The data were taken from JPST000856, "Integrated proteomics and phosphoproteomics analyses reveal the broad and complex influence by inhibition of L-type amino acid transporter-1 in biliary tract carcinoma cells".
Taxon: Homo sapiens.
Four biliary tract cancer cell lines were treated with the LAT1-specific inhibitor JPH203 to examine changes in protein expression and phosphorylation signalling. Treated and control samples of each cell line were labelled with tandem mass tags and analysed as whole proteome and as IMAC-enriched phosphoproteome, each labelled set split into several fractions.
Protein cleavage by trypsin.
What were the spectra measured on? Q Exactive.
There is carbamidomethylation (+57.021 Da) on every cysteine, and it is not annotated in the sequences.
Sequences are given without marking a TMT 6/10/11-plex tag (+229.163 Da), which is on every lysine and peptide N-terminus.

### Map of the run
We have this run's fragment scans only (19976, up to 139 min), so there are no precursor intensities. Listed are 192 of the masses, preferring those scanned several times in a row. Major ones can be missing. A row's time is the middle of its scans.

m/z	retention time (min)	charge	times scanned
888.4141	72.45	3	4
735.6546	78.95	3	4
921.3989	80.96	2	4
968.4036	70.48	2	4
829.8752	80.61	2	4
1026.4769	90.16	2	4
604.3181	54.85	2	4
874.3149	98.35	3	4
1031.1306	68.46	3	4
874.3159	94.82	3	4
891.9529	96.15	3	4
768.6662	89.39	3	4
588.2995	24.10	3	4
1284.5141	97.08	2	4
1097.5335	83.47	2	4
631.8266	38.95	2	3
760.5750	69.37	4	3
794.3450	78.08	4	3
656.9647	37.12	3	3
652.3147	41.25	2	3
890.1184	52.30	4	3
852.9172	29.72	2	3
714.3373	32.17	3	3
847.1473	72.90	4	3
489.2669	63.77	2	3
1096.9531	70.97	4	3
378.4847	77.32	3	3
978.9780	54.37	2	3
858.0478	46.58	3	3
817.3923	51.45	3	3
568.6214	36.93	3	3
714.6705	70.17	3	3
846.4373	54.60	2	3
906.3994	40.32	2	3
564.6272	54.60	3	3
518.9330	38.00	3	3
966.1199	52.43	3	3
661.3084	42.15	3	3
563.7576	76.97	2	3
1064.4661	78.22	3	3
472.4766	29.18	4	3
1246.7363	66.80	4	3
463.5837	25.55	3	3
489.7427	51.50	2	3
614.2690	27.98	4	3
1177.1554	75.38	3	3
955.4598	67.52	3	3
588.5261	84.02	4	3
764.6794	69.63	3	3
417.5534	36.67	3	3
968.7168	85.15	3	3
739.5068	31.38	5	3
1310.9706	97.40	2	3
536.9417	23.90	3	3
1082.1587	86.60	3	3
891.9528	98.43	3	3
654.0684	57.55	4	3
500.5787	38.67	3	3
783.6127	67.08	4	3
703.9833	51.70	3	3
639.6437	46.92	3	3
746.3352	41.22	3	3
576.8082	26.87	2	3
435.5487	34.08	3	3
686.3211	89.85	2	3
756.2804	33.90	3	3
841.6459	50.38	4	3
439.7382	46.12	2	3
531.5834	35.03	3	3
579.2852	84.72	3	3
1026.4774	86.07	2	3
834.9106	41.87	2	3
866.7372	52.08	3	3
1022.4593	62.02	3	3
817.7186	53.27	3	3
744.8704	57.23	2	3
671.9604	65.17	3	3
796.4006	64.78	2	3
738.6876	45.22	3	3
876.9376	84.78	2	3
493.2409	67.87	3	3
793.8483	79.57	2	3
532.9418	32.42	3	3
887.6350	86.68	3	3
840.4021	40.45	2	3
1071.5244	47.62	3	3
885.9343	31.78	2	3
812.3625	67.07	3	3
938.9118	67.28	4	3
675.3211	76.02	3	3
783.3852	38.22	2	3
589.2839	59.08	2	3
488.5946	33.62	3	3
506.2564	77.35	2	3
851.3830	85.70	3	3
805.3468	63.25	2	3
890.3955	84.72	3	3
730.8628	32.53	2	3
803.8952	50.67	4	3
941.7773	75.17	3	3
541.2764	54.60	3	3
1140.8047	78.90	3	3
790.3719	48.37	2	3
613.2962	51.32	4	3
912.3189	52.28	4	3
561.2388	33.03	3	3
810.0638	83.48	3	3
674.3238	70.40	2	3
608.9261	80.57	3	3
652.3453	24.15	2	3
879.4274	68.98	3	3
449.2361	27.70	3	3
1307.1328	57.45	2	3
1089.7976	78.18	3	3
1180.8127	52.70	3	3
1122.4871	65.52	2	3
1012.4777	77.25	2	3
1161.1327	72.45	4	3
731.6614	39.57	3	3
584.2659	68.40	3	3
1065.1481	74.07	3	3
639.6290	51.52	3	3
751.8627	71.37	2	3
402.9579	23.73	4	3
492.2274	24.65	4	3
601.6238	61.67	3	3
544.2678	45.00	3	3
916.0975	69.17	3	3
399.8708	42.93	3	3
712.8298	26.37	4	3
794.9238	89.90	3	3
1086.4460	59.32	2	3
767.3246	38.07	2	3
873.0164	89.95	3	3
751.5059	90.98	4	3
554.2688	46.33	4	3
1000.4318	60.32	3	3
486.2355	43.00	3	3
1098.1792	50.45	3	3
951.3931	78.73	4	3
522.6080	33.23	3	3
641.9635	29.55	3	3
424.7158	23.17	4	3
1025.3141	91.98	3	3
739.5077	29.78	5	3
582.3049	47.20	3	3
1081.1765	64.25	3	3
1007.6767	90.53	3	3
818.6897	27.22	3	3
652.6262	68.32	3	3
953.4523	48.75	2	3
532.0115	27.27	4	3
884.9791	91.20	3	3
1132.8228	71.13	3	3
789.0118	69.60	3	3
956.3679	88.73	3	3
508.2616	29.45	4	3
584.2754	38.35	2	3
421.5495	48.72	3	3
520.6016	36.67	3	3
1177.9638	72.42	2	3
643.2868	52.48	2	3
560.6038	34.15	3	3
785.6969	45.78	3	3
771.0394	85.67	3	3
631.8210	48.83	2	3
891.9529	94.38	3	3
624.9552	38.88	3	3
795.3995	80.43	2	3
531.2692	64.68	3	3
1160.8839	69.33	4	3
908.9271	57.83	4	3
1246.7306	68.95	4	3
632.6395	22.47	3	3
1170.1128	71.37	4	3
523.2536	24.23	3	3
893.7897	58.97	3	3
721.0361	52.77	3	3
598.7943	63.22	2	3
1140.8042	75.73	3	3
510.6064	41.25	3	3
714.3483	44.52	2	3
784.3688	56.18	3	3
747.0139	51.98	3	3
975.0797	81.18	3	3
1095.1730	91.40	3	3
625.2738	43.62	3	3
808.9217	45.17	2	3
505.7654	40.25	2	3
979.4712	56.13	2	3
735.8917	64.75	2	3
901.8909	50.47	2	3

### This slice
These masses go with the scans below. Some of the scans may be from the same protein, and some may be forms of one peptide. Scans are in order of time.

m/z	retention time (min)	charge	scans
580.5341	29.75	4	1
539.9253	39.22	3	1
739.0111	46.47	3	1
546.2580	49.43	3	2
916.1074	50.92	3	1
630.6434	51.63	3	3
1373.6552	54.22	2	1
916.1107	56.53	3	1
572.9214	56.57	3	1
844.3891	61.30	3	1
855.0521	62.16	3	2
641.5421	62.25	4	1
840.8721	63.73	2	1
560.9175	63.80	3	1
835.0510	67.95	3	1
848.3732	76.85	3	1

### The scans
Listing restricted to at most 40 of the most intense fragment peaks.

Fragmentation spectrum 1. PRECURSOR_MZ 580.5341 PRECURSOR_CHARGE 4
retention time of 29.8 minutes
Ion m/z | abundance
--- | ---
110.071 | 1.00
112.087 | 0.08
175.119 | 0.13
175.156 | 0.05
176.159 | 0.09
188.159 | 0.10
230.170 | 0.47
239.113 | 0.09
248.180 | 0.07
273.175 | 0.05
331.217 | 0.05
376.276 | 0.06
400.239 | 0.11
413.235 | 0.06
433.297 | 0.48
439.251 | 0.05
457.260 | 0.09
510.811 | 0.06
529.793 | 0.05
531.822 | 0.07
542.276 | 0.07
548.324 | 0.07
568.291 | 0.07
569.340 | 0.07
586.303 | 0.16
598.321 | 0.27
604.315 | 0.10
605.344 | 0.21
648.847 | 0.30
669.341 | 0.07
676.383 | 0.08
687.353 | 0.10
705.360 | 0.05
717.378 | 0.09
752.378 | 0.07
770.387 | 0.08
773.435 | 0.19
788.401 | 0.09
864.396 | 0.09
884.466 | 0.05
Interpreted peaks: 110.071 = immonium H, 112.087 = immonium R-NH3, 230.170 = tag ion, 239.113 = TH internal, 331.217 = b1, 376.276 = y1, 400.239 = b2-H3PO4, 433.297 = y2, 457.260 = b3-H3PO4, 529.793 = y8++, 548.324 = y3, 586.303 = b4-H3PO4, 598.321 = y9++, 605.344 = y4, 648.847 = y10++, 676.383 = y5, 687.353 = b5-H3PO4, 717.378 = y11++, 773.435 = y6, 788.401 = b6-H3PO4, 884.466 = y7-H2O
Peptide call: TS(ph)GETTHTHREPAGDGK, 0.75; else TSGETT(ph)HTHREPAGDGK, 0.15; else TSGET(ph)THTHREPAGDGK, 0.05
Same sequence; the site is what is uncertain.
Protein: Proliferation marker protein Ki-67 (MKI67, P46013)

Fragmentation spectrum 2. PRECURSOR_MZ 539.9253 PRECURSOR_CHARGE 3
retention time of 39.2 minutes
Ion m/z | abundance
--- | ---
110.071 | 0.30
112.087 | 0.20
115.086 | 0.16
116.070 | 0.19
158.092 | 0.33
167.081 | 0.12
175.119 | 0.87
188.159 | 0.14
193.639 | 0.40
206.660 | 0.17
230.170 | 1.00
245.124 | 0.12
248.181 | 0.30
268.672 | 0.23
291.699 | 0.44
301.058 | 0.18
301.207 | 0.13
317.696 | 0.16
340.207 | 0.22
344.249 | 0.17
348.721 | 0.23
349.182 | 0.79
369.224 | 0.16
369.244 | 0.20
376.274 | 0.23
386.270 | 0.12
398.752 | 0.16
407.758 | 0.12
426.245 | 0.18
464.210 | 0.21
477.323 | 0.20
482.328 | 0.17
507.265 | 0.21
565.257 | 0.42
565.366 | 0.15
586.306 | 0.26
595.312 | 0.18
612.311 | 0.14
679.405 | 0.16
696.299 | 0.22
Interpreted peaks: 112.087 = immonium R-NH3, 158.092 = y1-NH3, 175.119 = y1, 193.639 = b1++, 230.170 = tag ion, 245.124 = y2-NH3, 291.699 = b3-H3PO4++, 348.721 = b4-H3PO4++, 349.182 = y3, 386.270 = b1, 464.210 = y4, 482.328 = b2-NH3, 507.265 = p-H3PO4+++, 565.257 = y5, 586.306 = b8-H3PO4++, 696.299 = y6
Peptide call: RIT(ph)NQMTDSSR, 0.99
Protein: Disheveled-associated activator of morphogenesis 1 (DAAM1, Q9Y4D1)

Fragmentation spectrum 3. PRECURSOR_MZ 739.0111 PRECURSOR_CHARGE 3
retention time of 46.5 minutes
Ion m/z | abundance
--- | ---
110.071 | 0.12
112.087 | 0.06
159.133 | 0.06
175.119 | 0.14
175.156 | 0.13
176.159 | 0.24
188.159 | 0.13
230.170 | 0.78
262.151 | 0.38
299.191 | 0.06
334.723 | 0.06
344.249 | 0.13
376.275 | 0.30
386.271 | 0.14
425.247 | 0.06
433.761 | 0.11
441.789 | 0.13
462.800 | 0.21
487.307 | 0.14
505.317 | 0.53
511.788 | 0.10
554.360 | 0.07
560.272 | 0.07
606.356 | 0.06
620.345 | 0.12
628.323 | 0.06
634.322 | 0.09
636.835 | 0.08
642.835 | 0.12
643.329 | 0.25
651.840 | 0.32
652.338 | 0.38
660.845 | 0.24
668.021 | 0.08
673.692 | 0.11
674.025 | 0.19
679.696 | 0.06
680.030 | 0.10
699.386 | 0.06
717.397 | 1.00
Interpreted peaks: 112.087 = immonium R-NH3, 230.170 = tag ion, 376.275 = y1, 386.271 = b1, 487.307 = y2-H2O, 505.317 = y2, 554.360 = b3-H2O, 620.345 = y3, 699.386 = y4-H2O, 717.397 = y4
Peptide call: RVSRSSFS(ph)S(ph)DPDEK, 0.20; else RVS(ph)RSSFSS(ph)DPDEK, 0.15; else RVS(ph)RS(ph)SFSSDPDEK, 0.10; else RVSRS(ph)SFSS(ph)DPDEK, 0.10; else something else, 0.45
Same sequence; the site is what is uncertain.
Protein: Proliferation marker protein Ki-67 (MKI67, P46013), if the peptide is right

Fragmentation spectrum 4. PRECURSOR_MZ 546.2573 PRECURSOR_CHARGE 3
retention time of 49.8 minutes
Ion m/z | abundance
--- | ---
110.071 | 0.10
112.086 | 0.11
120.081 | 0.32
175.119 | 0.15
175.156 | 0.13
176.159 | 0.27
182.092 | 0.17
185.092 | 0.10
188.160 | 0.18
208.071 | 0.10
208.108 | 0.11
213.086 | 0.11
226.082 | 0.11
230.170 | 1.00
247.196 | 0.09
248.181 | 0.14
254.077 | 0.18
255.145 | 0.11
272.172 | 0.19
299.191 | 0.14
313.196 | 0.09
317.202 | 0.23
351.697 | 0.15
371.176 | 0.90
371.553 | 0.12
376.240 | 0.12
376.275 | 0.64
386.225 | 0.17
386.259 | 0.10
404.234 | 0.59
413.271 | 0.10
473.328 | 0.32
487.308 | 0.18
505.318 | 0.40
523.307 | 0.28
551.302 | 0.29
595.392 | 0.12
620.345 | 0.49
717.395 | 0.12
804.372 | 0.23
Interpreted peaks: 120.081 = immonium F, 185.092 = DP-CO internal, 213.086 = DP internal, 230.170 = tag ion, 317.202 = b1, 376.240 = a2, 376.275 = y1, 386.225 = b2-H2O, 404.234 = b2, 487.308 = y2-H2O, 505.318 = y2, 523.307 = a3, 551.302 = b3, 620.345 = y3, 717.395 = y4
Peptide call: SSFSS(ph)DPDEK, 0.55; else SSFS(ph)SDPDEK, 0.40
Same sequence; the site is what is uncertain.
Protein: Proliferation marker protein Ki-67 (MKI67, P46013)

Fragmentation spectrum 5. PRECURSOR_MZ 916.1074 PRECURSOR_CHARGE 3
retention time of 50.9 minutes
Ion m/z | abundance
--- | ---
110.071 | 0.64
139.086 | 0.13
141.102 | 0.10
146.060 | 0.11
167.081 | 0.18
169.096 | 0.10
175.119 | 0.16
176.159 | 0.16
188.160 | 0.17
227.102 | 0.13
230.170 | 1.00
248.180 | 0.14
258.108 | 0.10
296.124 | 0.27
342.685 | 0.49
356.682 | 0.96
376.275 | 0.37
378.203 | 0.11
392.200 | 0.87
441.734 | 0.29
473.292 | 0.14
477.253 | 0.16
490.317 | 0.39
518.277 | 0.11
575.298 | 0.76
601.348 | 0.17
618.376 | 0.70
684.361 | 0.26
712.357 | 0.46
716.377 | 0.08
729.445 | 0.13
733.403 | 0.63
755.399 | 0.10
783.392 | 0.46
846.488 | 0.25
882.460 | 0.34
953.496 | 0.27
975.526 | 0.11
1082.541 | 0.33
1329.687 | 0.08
Interpreted peaks: 110.071 = immonium H, 141.102 = PA-CO internal, 169.096 = PA internal, 227.102 = EP internal, 230.170 = tag ion, 258.108 = EQ internal, 356.682 = b6++, 376.275 = y1, 392.200 = b7++, 441.734 = b8++, 473.292 = y2-NH3, 477.253 = b9++, 490.317 = y2, 518.277 = b4, 575.298 = b5, 601.348 = y3-NH3, 618.376 = y3, 684.361 = a6, 712.357 = b6, 716.377 = y4-NH3, 733.403 = y4, 755.399 = a7, 783.392 = b7, 846.488 = y5, 882.460 = b8, 953.496 = b9, 975.526 = y6, 1082.541 = b10, 1329.687 = y9
Peptide call: SGGSGHAVAEPAS(ph)PEQELDQNK, 0.99
Protein: Proliferation marker protein Ki-67 (MKI67, P46013)

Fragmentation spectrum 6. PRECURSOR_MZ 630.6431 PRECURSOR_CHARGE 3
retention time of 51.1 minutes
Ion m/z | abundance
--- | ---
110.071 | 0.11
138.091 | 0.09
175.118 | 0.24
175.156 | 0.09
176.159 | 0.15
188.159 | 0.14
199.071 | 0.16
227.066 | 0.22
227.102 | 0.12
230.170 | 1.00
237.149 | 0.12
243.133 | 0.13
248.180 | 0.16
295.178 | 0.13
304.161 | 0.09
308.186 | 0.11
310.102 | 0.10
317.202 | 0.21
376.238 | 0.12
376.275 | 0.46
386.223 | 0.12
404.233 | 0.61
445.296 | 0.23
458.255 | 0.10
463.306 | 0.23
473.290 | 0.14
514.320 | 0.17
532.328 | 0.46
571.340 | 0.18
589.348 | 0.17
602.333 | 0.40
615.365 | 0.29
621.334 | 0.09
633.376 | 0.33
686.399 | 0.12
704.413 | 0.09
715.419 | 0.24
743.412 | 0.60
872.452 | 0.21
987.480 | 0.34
Interpreted peaks: 227.102 = PE internal, 230.170 = tag ion, 243.133 = EL internal, 317.202 = b1, 376.238 = a2, 376.275 = y1, 386.223 = b2-H2O, 404.233 = b2, 445.296 = y2-H2O, 463.306 = y2, 473.290 = a3, 532.328 = y3-H3PO4, 633.376 = y4-H3PO4, 704.413 = y5-H3PO4, 715.419 = a5, 743.412 = b5, 872.452 = b6, 987.480 = b7
Peptide call: SSPELEDTATS(ph)SK, 0.70; else SSPELEDTATSS(ph)K, 0.25
Same sequence; the site is what is uncertain.
Protein: Proliferation marker protein Ki-67 (MKI67, P46013)

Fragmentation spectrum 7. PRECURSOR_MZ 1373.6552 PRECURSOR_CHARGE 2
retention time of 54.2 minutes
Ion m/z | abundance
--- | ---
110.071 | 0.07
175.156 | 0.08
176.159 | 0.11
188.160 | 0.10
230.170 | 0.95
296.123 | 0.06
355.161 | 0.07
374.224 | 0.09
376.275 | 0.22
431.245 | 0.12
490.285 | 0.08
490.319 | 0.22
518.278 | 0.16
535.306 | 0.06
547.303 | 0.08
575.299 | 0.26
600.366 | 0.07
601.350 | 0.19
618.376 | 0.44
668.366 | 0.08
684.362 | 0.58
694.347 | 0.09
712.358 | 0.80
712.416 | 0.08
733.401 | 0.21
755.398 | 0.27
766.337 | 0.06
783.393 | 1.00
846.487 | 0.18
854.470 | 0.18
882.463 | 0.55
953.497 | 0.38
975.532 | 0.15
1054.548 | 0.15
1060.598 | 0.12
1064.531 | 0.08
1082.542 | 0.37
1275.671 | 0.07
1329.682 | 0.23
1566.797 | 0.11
Same neutral mass as scan 5, in a different charge state, but 3 min later. Shared peaks include that scan's b10, y1, y2, y3, y4, y5, y6 and y9.
Interpreted peaks: 110.071 = immonium H, 230.170 = tag ion, 355.161 = PEQ internal, 374.224 = b2, 376.275 = y1, 431.245 = b3, 490.285 = a4, 490.319 = y2, 518.278 = b4, 547.303 = a5, 575.299 = b5, 600.366 = y3-H2O, 601.350 = y3-NH3, 618.376 = y3, 684.362 = a6, 694.347 = b6-H2O, 712.358 = b6, 733.401 = y4, 755.398 = a7, 783.393 = b7, 846.487 = y5, 854.470 = a8, 882.463 = b8, 953.497 = b9, 975.532 = y6, 1054.548 = a10, 1064.531 = b10-H2O, 1082.542 = b10, 1329.682 = y9, 1566.797 = y12-H3PO4
Peptide call: SGGSGHAVAEPAS(ph)PEQELDQNK, 0.99
Protein: Proliferation marker protein Ki-67 (MKI67, P46013)

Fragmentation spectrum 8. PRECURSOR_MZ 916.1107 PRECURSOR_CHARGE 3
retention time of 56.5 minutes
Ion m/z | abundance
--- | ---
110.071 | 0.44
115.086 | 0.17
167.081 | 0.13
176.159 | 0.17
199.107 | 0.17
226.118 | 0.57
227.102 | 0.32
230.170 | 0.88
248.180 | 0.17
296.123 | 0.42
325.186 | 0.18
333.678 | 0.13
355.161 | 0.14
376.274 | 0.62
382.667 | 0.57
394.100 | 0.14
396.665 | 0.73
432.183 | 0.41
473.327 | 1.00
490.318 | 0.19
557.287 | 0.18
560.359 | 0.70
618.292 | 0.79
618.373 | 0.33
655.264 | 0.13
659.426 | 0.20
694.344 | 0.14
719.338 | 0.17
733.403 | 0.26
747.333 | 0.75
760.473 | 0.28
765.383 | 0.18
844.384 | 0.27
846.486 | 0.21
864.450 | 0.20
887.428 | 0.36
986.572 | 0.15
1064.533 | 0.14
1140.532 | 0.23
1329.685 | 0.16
The same precursor as scan 5, but 6 min later. A modification may sit on another residue here, which would move the fragments between the two sites. Recurring here: that scan's y1, y2, y3, y4, y5 and y9.
Interpreted peaks: 110.071 = immonium H, 230.170 = tag ion, 355.161 = PEQ internal, 376.274 = y1, 396.665 = b6++, 432.183 = b7++, 490.318 = y2, 557.287 = b5-H3PO4, 618.373 = y3, 655.264 = b5, 694.344 = b6-H3PO4, 733.403 = y4, 765.383 = b7-H3PO4, 846.486 = y5, 864.450 = b8-H3PO4, 1064.533 = b10-H3PO4, 1329.685 = y9
Peptide call: SGGS(ph)GHAVAEPASPEQELDQNK, 0.65; else S(ph)GGSGHAVAEPASPEQELDQNK, 0.30
Same sequence; the site is what is uncertain.
Protein: Proliferation marker protein Ki-67 (MKI67, P46013)

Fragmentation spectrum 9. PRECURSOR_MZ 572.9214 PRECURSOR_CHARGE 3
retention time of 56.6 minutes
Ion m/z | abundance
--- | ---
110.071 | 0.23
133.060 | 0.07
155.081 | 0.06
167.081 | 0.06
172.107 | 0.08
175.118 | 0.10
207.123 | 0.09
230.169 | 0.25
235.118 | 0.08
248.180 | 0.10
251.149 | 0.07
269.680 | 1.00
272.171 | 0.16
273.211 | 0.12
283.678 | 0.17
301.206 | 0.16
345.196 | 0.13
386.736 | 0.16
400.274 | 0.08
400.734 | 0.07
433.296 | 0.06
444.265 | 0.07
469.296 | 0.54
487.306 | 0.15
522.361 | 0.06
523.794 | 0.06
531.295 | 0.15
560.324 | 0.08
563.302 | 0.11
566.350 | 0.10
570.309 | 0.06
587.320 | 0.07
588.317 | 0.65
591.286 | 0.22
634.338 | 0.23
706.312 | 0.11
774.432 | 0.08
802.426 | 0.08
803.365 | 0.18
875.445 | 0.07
Interpreted peaks: 175.118 = y1, 230.169 = tag ion, 272.171 = y2, 345.196 = b1, 444.265 = b2, 531.295 = b3, 560.324 = a4, 570.309 = b4-H2O, 588.317 = b4, 591.286 = y5-H3PO4, 706.312 = y6-H3PO4, 803.365 = y7-H3PO4
Peptide call: DVSGPMPDSYS(ph)PR, 0.80; else DVSGPMPDS(ph)YSPR, 0.20
Same sequence; the site is what is uncertain.
Protein: Valine--tRNA ligase (VARS1, P26640)

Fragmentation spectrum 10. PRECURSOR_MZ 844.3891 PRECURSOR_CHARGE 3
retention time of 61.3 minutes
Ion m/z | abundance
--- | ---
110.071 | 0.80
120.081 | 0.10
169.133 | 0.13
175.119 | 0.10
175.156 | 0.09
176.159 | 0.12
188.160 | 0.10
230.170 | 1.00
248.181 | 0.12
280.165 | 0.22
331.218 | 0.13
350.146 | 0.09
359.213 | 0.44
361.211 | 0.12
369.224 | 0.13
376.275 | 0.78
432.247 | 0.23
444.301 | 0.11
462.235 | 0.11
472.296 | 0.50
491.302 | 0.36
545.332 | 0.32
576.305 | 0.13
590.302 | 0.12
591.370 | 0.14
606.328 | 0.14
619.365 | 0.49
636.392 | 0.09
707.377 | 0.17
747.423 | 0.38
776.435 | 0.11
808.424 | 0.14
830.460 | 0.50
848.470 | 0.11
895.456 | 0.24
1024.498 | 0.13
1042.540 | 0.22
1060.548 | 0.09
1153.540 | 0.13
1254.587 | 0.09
Interpreted peaks: 110.071 = immonium H, 120.081 = immonium F, 230.170 = tag ion, 331.218 = a1, 350.146 = PDH internal, 359.213 = b1, 376.275 = y1, 444.301 = a2, 472.296 = b2, 491.302 = y2, 590.302 = b8-H3PO4++, 591.370 = a3, 606.328 = y3, 619.365 = b3, 707.377 = y4, 747.423 = b4, 808.424 = y5, 830.460 = b5-H3PO4, 895.456 = y6, 1024.498 = y7, 1042.540 = b7-H3PO4, 1153.540 = y8, 1254.587 = y9
Peptide call: ELFQT(ph)PDHTEESTTDDK, 0.80; else ELFQTPDHT(ph)EESTTDDK, 0.20
Same sequence; the site is what is uncertain.
Protein: Proliferation marker protein Ki-67 (MKI67, P46013)

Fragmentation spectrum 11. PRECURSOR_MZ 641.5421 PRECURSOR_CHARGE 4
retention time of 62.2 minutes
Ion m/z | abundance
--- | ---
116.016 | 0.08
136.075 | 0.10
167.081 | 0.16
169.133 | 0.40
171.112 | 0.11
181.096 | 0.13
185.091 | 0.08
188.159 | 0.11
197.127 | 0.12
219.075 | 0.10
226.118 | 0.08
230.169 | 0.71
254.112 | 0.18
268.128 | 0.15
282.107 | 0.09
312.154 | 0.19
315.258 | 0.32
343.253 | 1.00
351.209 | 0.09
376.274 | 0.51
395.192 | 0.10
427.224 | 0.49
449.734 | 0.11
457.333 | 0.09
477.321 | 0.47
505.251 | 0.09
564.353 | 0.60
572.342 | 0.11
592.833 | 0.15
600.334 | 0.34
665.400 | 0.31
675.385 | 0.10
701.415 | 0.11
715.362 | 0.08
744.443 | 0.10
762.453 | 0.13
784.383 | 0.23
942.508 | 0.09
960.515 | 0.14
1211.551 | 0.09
Interpreted peaks: 169.133 = PV-CO internal, 197.127 = PV internal, 226.118 = PQ internal, 230.169 = tag ion, 312.154 = DPV internal, 315.258 = a1, 343.253 = b1, 376.274 = y1, 477.321 = y2, 564.353 = y3, 572.342 = a3, 600.334 = b3, 665.400 = y4, 715.362 = b4, 744.443 = y5-H2O, 762.453 = y5, 784.383 = b5-H3PO4, 960.515 = y7-H3PO4, 1211.551 = b9-H3PO4
Peptide call: IPCDS(ph)PQSDPVDT(ph)PTSTK, 0.98
Protein: Proliferation marker protein Ki-67 (MKI67, P46013)

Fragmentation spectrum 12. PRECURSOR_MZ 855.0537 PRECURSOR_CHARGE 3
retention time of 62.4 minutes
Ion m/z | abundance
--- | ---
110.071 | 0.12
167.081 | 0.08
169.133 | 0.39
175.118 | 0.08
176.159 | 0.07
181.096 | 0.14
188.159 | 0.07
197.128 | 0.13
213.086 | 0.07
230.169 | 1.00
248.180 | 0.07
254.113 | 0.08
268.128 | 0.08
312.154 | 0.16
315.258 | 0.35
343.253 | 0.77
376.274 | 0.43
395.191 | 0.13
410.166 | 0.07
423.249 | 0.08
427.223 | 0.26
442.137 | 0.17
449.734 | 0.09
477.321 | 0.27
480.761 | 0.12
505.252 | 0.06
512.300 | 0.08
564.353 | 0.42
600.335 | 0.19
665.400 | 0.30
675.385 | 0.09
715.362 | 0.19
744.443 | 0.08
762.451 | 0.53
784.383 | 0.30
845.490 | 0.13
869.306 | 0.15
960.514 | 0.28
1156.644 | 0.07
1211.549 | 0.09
Same neutral mass as scan 11, at another charge and at about the same time. Recurring here: scan 11's b1, b3, b4, y1, y2, y3, y4 and y5.
Interpreted peaks: 169.133 = PV-CO internal, 197.128 = PV internal, 213.086 = DP internal, 230.169 = tag ion, 312.154 = DPV internal, 315.258 = a1, 343.253 = b1, 376.274 = y1, 423.249 = y6-H3PO4++, 477.321 = y2, 480.761 = y7-H3PO4++, 564.353 = y3, 600.335 = b3, 665.400 = y4, 715.362 = b4, 744.443 = y5-H2O, 762.451 = y5, 784.383 = b5-H3PO4, 845.490 = y6-H3PO4, 960.514 = y7-H3PO4, 1156.644 = y9-H3PO4, 1211.549 = b9-H3PO4
Peptide call: IPCDS(ph)PQSDPVDT(ph)PTSTK, 0.98
Protein: Proliferation marker protein Ki-67 (MKI67, P46013)

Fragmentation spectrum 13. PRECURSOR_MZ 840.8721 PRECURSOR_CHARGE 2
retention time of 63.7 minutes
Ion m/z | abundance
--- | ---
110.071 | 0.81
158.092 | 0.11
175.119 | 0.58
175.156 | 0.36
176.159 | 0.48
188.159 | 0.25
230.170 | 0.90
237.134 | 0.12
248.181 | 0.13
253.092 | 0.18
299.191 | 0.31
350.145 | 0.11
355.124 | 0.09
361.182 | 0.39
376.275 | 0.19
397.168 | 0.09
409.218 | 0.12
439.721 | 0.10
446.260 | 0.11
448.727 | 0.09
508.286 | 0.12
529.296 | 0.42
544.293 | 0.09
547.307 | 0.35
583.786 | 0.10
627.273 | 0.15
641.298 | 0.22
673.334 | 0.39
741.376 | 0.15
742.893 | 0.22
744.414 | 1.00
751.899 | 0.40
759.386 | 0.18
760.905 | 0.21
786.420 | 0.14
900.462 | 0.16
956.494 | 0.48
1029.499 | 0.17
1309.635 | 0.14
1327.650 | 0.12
Interpreted peaks: 110.071 = immonium H, 158.092 = y1-NH3, 175.119 = y1, 230.170 = tag ion, 350.145 = PDH internal, 397.168 = b1, 409.218 = y3, 446.260 = b2-H3PO4, 508.286 = y4, 627.273 = b3-H3PO4, 744.414 = y6, 956.494 = y8
Peptide call: S(ph)FT(ph)PDHVVYAR, 0.99
Protein: Caveolae-associated protein 1 (CAVIN1, Q6NZI2)

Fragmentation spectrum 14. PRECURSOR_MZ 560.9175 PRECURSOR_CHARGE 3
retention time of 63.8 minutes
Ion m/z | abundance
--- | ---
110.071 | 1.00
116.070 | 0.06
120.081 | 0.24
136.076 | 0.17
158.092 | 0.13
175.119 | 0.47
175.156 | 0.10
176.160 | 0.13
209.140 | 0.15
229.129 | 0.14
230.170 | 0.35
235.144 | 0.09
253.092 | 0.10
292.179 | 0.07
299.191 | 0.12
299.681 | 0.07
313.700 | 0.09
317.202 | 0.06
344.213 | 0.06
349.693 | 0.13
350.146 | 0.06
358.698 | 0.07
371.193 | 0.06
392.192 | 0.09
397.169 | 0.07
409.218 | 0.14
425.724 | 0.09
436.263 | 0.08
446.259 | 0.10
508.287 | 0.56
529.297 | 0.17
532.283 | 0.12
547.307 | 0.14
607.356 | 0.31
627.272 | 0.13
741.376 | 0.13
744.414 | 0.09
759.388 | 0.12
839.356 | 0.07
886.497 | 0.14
The same neutral mass as scan 13, in a different charge state and at about the same time. Recurring here: scan 13's b1, y1, y3, y4 and y6.
Interpreted peaks: 110.071 = immonium H, 120.081 = immonium F, 136.076 = immonium Y, 158.092 = y1-NH3, 175.119 = y1, 229.129 = y2-NH3, 230.170 = tag ion, 253.092 = DH internal, 350.146 = PDH internal, 392.192 = y3-NH3, 397.169 = b1, 409.218 = y3, 446.259 = b2-H3PO4, 508.287 = y4, 607.356 = y5, 627.272 = b3-H3PO4, 744.414 = y6, 839.356 = b5-H3PO4
Peptide call: S(ph)FT(ph)PDHVVYAR, 0.99
Protein: Caveolae-associated protein 1 (CAVIN1, Q6NZI2)

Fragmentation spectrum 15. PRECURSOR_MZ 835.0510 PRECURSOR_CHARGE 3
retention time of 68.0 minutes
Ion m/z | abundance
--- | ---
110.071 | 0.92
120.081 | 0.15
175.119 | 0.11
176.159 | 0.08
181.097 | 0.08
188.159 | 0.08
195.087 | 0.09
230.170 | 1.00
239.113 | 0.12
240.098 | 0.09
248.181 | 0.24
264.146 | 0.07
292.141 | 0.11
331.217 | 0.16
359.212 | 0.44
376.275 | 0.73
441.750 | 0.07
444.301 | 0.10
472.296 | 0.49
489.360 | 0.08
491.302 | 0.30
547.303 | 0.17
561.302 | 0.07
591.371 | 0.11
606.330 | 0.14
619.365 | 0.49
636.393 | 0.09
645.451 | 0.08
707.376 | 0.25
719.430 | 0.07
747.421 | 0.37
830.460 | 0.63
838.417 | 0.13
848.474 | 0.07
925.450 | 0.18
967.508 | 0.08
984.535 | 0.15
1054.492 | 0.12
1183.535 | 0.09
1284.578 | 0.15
Interpreted peaks: 110.071 = immonium H, 120.081 = immonium F, 195.087 = GH internal, 230.170 = tag ion, 239.113 = HT internal, 292.141 = PGH internal, 331.217 = a1, 359.212 = b1, 376.275 = y1, 444.301 = a2, 472.296 = b2, 491.302 = y2, 561.302 = b8-H3PO4++, 591.371 = a3, 606.330 = y3, 619.365 = b3, 707.376 = y4, 719.430 = a4, 747.421 = b4, 830.460 = b5-H3PO4, 838.417 = y5, 925.450 = y6, 984.535 = b7-H3PO4, 1054.492 = y7, 1183.535 = y8, 1284.578 = y9
Peptide call: ELFQT(ph)PGHTEESMTDDK, 0.98
Protein: Proliferation marker protein Ki-67 (MKI67, P46013)

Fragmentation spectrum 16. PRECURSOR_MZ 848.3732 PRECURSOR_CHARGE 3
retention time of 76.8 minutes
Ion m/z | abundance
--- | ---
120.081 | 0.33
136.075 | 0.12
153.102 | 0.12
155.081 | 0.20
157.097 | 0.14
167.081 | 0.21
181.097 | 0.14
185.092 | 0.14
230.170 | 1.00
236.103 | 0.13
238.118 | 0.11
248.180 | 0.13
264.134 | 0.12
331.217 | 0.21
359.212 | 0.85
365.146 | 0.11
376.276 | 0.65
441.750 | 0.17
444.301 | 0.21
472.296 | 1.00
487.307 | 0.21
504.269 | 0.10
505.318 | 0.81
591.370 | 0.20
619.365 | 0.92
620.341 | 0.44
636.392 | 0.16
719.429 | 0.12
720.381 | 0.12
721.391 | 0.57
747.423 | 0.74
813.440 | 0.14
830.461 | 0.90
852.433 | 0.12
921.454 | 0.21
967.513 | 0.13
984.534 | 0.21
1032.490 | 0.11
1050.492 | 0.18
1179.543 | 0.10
Interpreted peaks: 120.081 = immonium F, 155.081 = PG internal, 157.097 = PS-CO internal, 167.081 = PS-H2O internal, 185.092 = PS internal, 230.170 = tag ion, 331.217 = a1, 359.212 = b1, 376.276 = y1, 444.301 = a2, 472.296 = b2, 487.307 = y2-H2O, 505.318 = y2, 591.370 = a3, 619.365 = b3, 620.341 = y3, 719.429 = a4, 721.391 = y4, 747.423 = b4, 830.461 = b5-H3PO4, 852.433 = y5, 921.454 = y6-H3PO4, 984.534 = b7-H3PO4, 1050.492 = y7-H3PO4
Peptide call: ELFQT(ph)PGPSEES(ph)MTDEK, 0.95
Protein: Proliferation marker protein Ki-67 (MKI67, P46013)

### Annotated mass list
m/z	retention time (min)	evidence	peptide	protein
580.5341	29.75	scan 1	TS(ph)GETTHTHREPAGDGK (site uncertain)	MKI67
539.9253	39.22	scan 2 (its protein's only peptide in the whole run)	RIT(ph)NQMTDSSR	DAAM1 (rests on one peptide)
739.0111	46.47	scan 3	RVSRSSFS(ph)S(ph)DPDEK (only a guess)	MKI67, if the peptide is right
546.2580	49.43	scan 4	SSFSS(ph)DPDEK (site uncertain)	MKI67
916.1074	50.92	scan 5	SGGSGHAVAEPAS(ph)PEQELDQNK	MKI67
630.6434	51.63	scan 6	SSPELEDTATS(ph)SK (site uncertain)	MKI67
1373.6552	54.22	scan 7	SGGSGHAVAEPAS(ph)PEQELDQNK	MKI67
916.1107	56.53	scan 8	SGGS(ph)GHAVAEPASPEQELDQNK (site uncertain)	MKI67
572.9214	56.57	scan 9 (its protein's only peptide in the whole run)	DVSGPMPDSYS(ph)PR (site uncertain)	VARS1 (rests on one peptide)
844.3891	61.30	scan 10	ELFQT(ph)PDHTEESTTDDK (site uncertain)	MKI67
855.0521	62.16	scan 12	IPCDS(ph)PQSDPVDT(ph)PTSTK	MKI67
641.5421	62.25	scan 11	IPCDS(ph)PQSDPVDT(ph)PTSTK	MKI67
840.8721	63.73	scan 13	S(ph)FT(ph)PDHVVYAR	CAVIN1
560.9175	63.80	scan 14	S(ph)FT(ph)PDHVVYAR	CAVIN1
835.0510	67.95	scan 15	ELFQT(ph)PGHTEESMTDDK	MKI67
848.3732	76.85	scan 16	ELFQT(ph)PGPSEES(ph)MTDEK	MKI67

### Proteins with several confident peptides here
- Scans 1, 4, 5, 6, 7, 8, 10, 11, 12, 15 and 16: 8 peptides of Proliferation marker protein Ki-67 (MKI67, P46013). These scans cover residues 127-136, 296-317, 1047-1063, 1107-1123, 1249-1266, 1959-1975, 2081-2097 and 2827-2839 of its 3256 residues. Scan 3 may belong here too.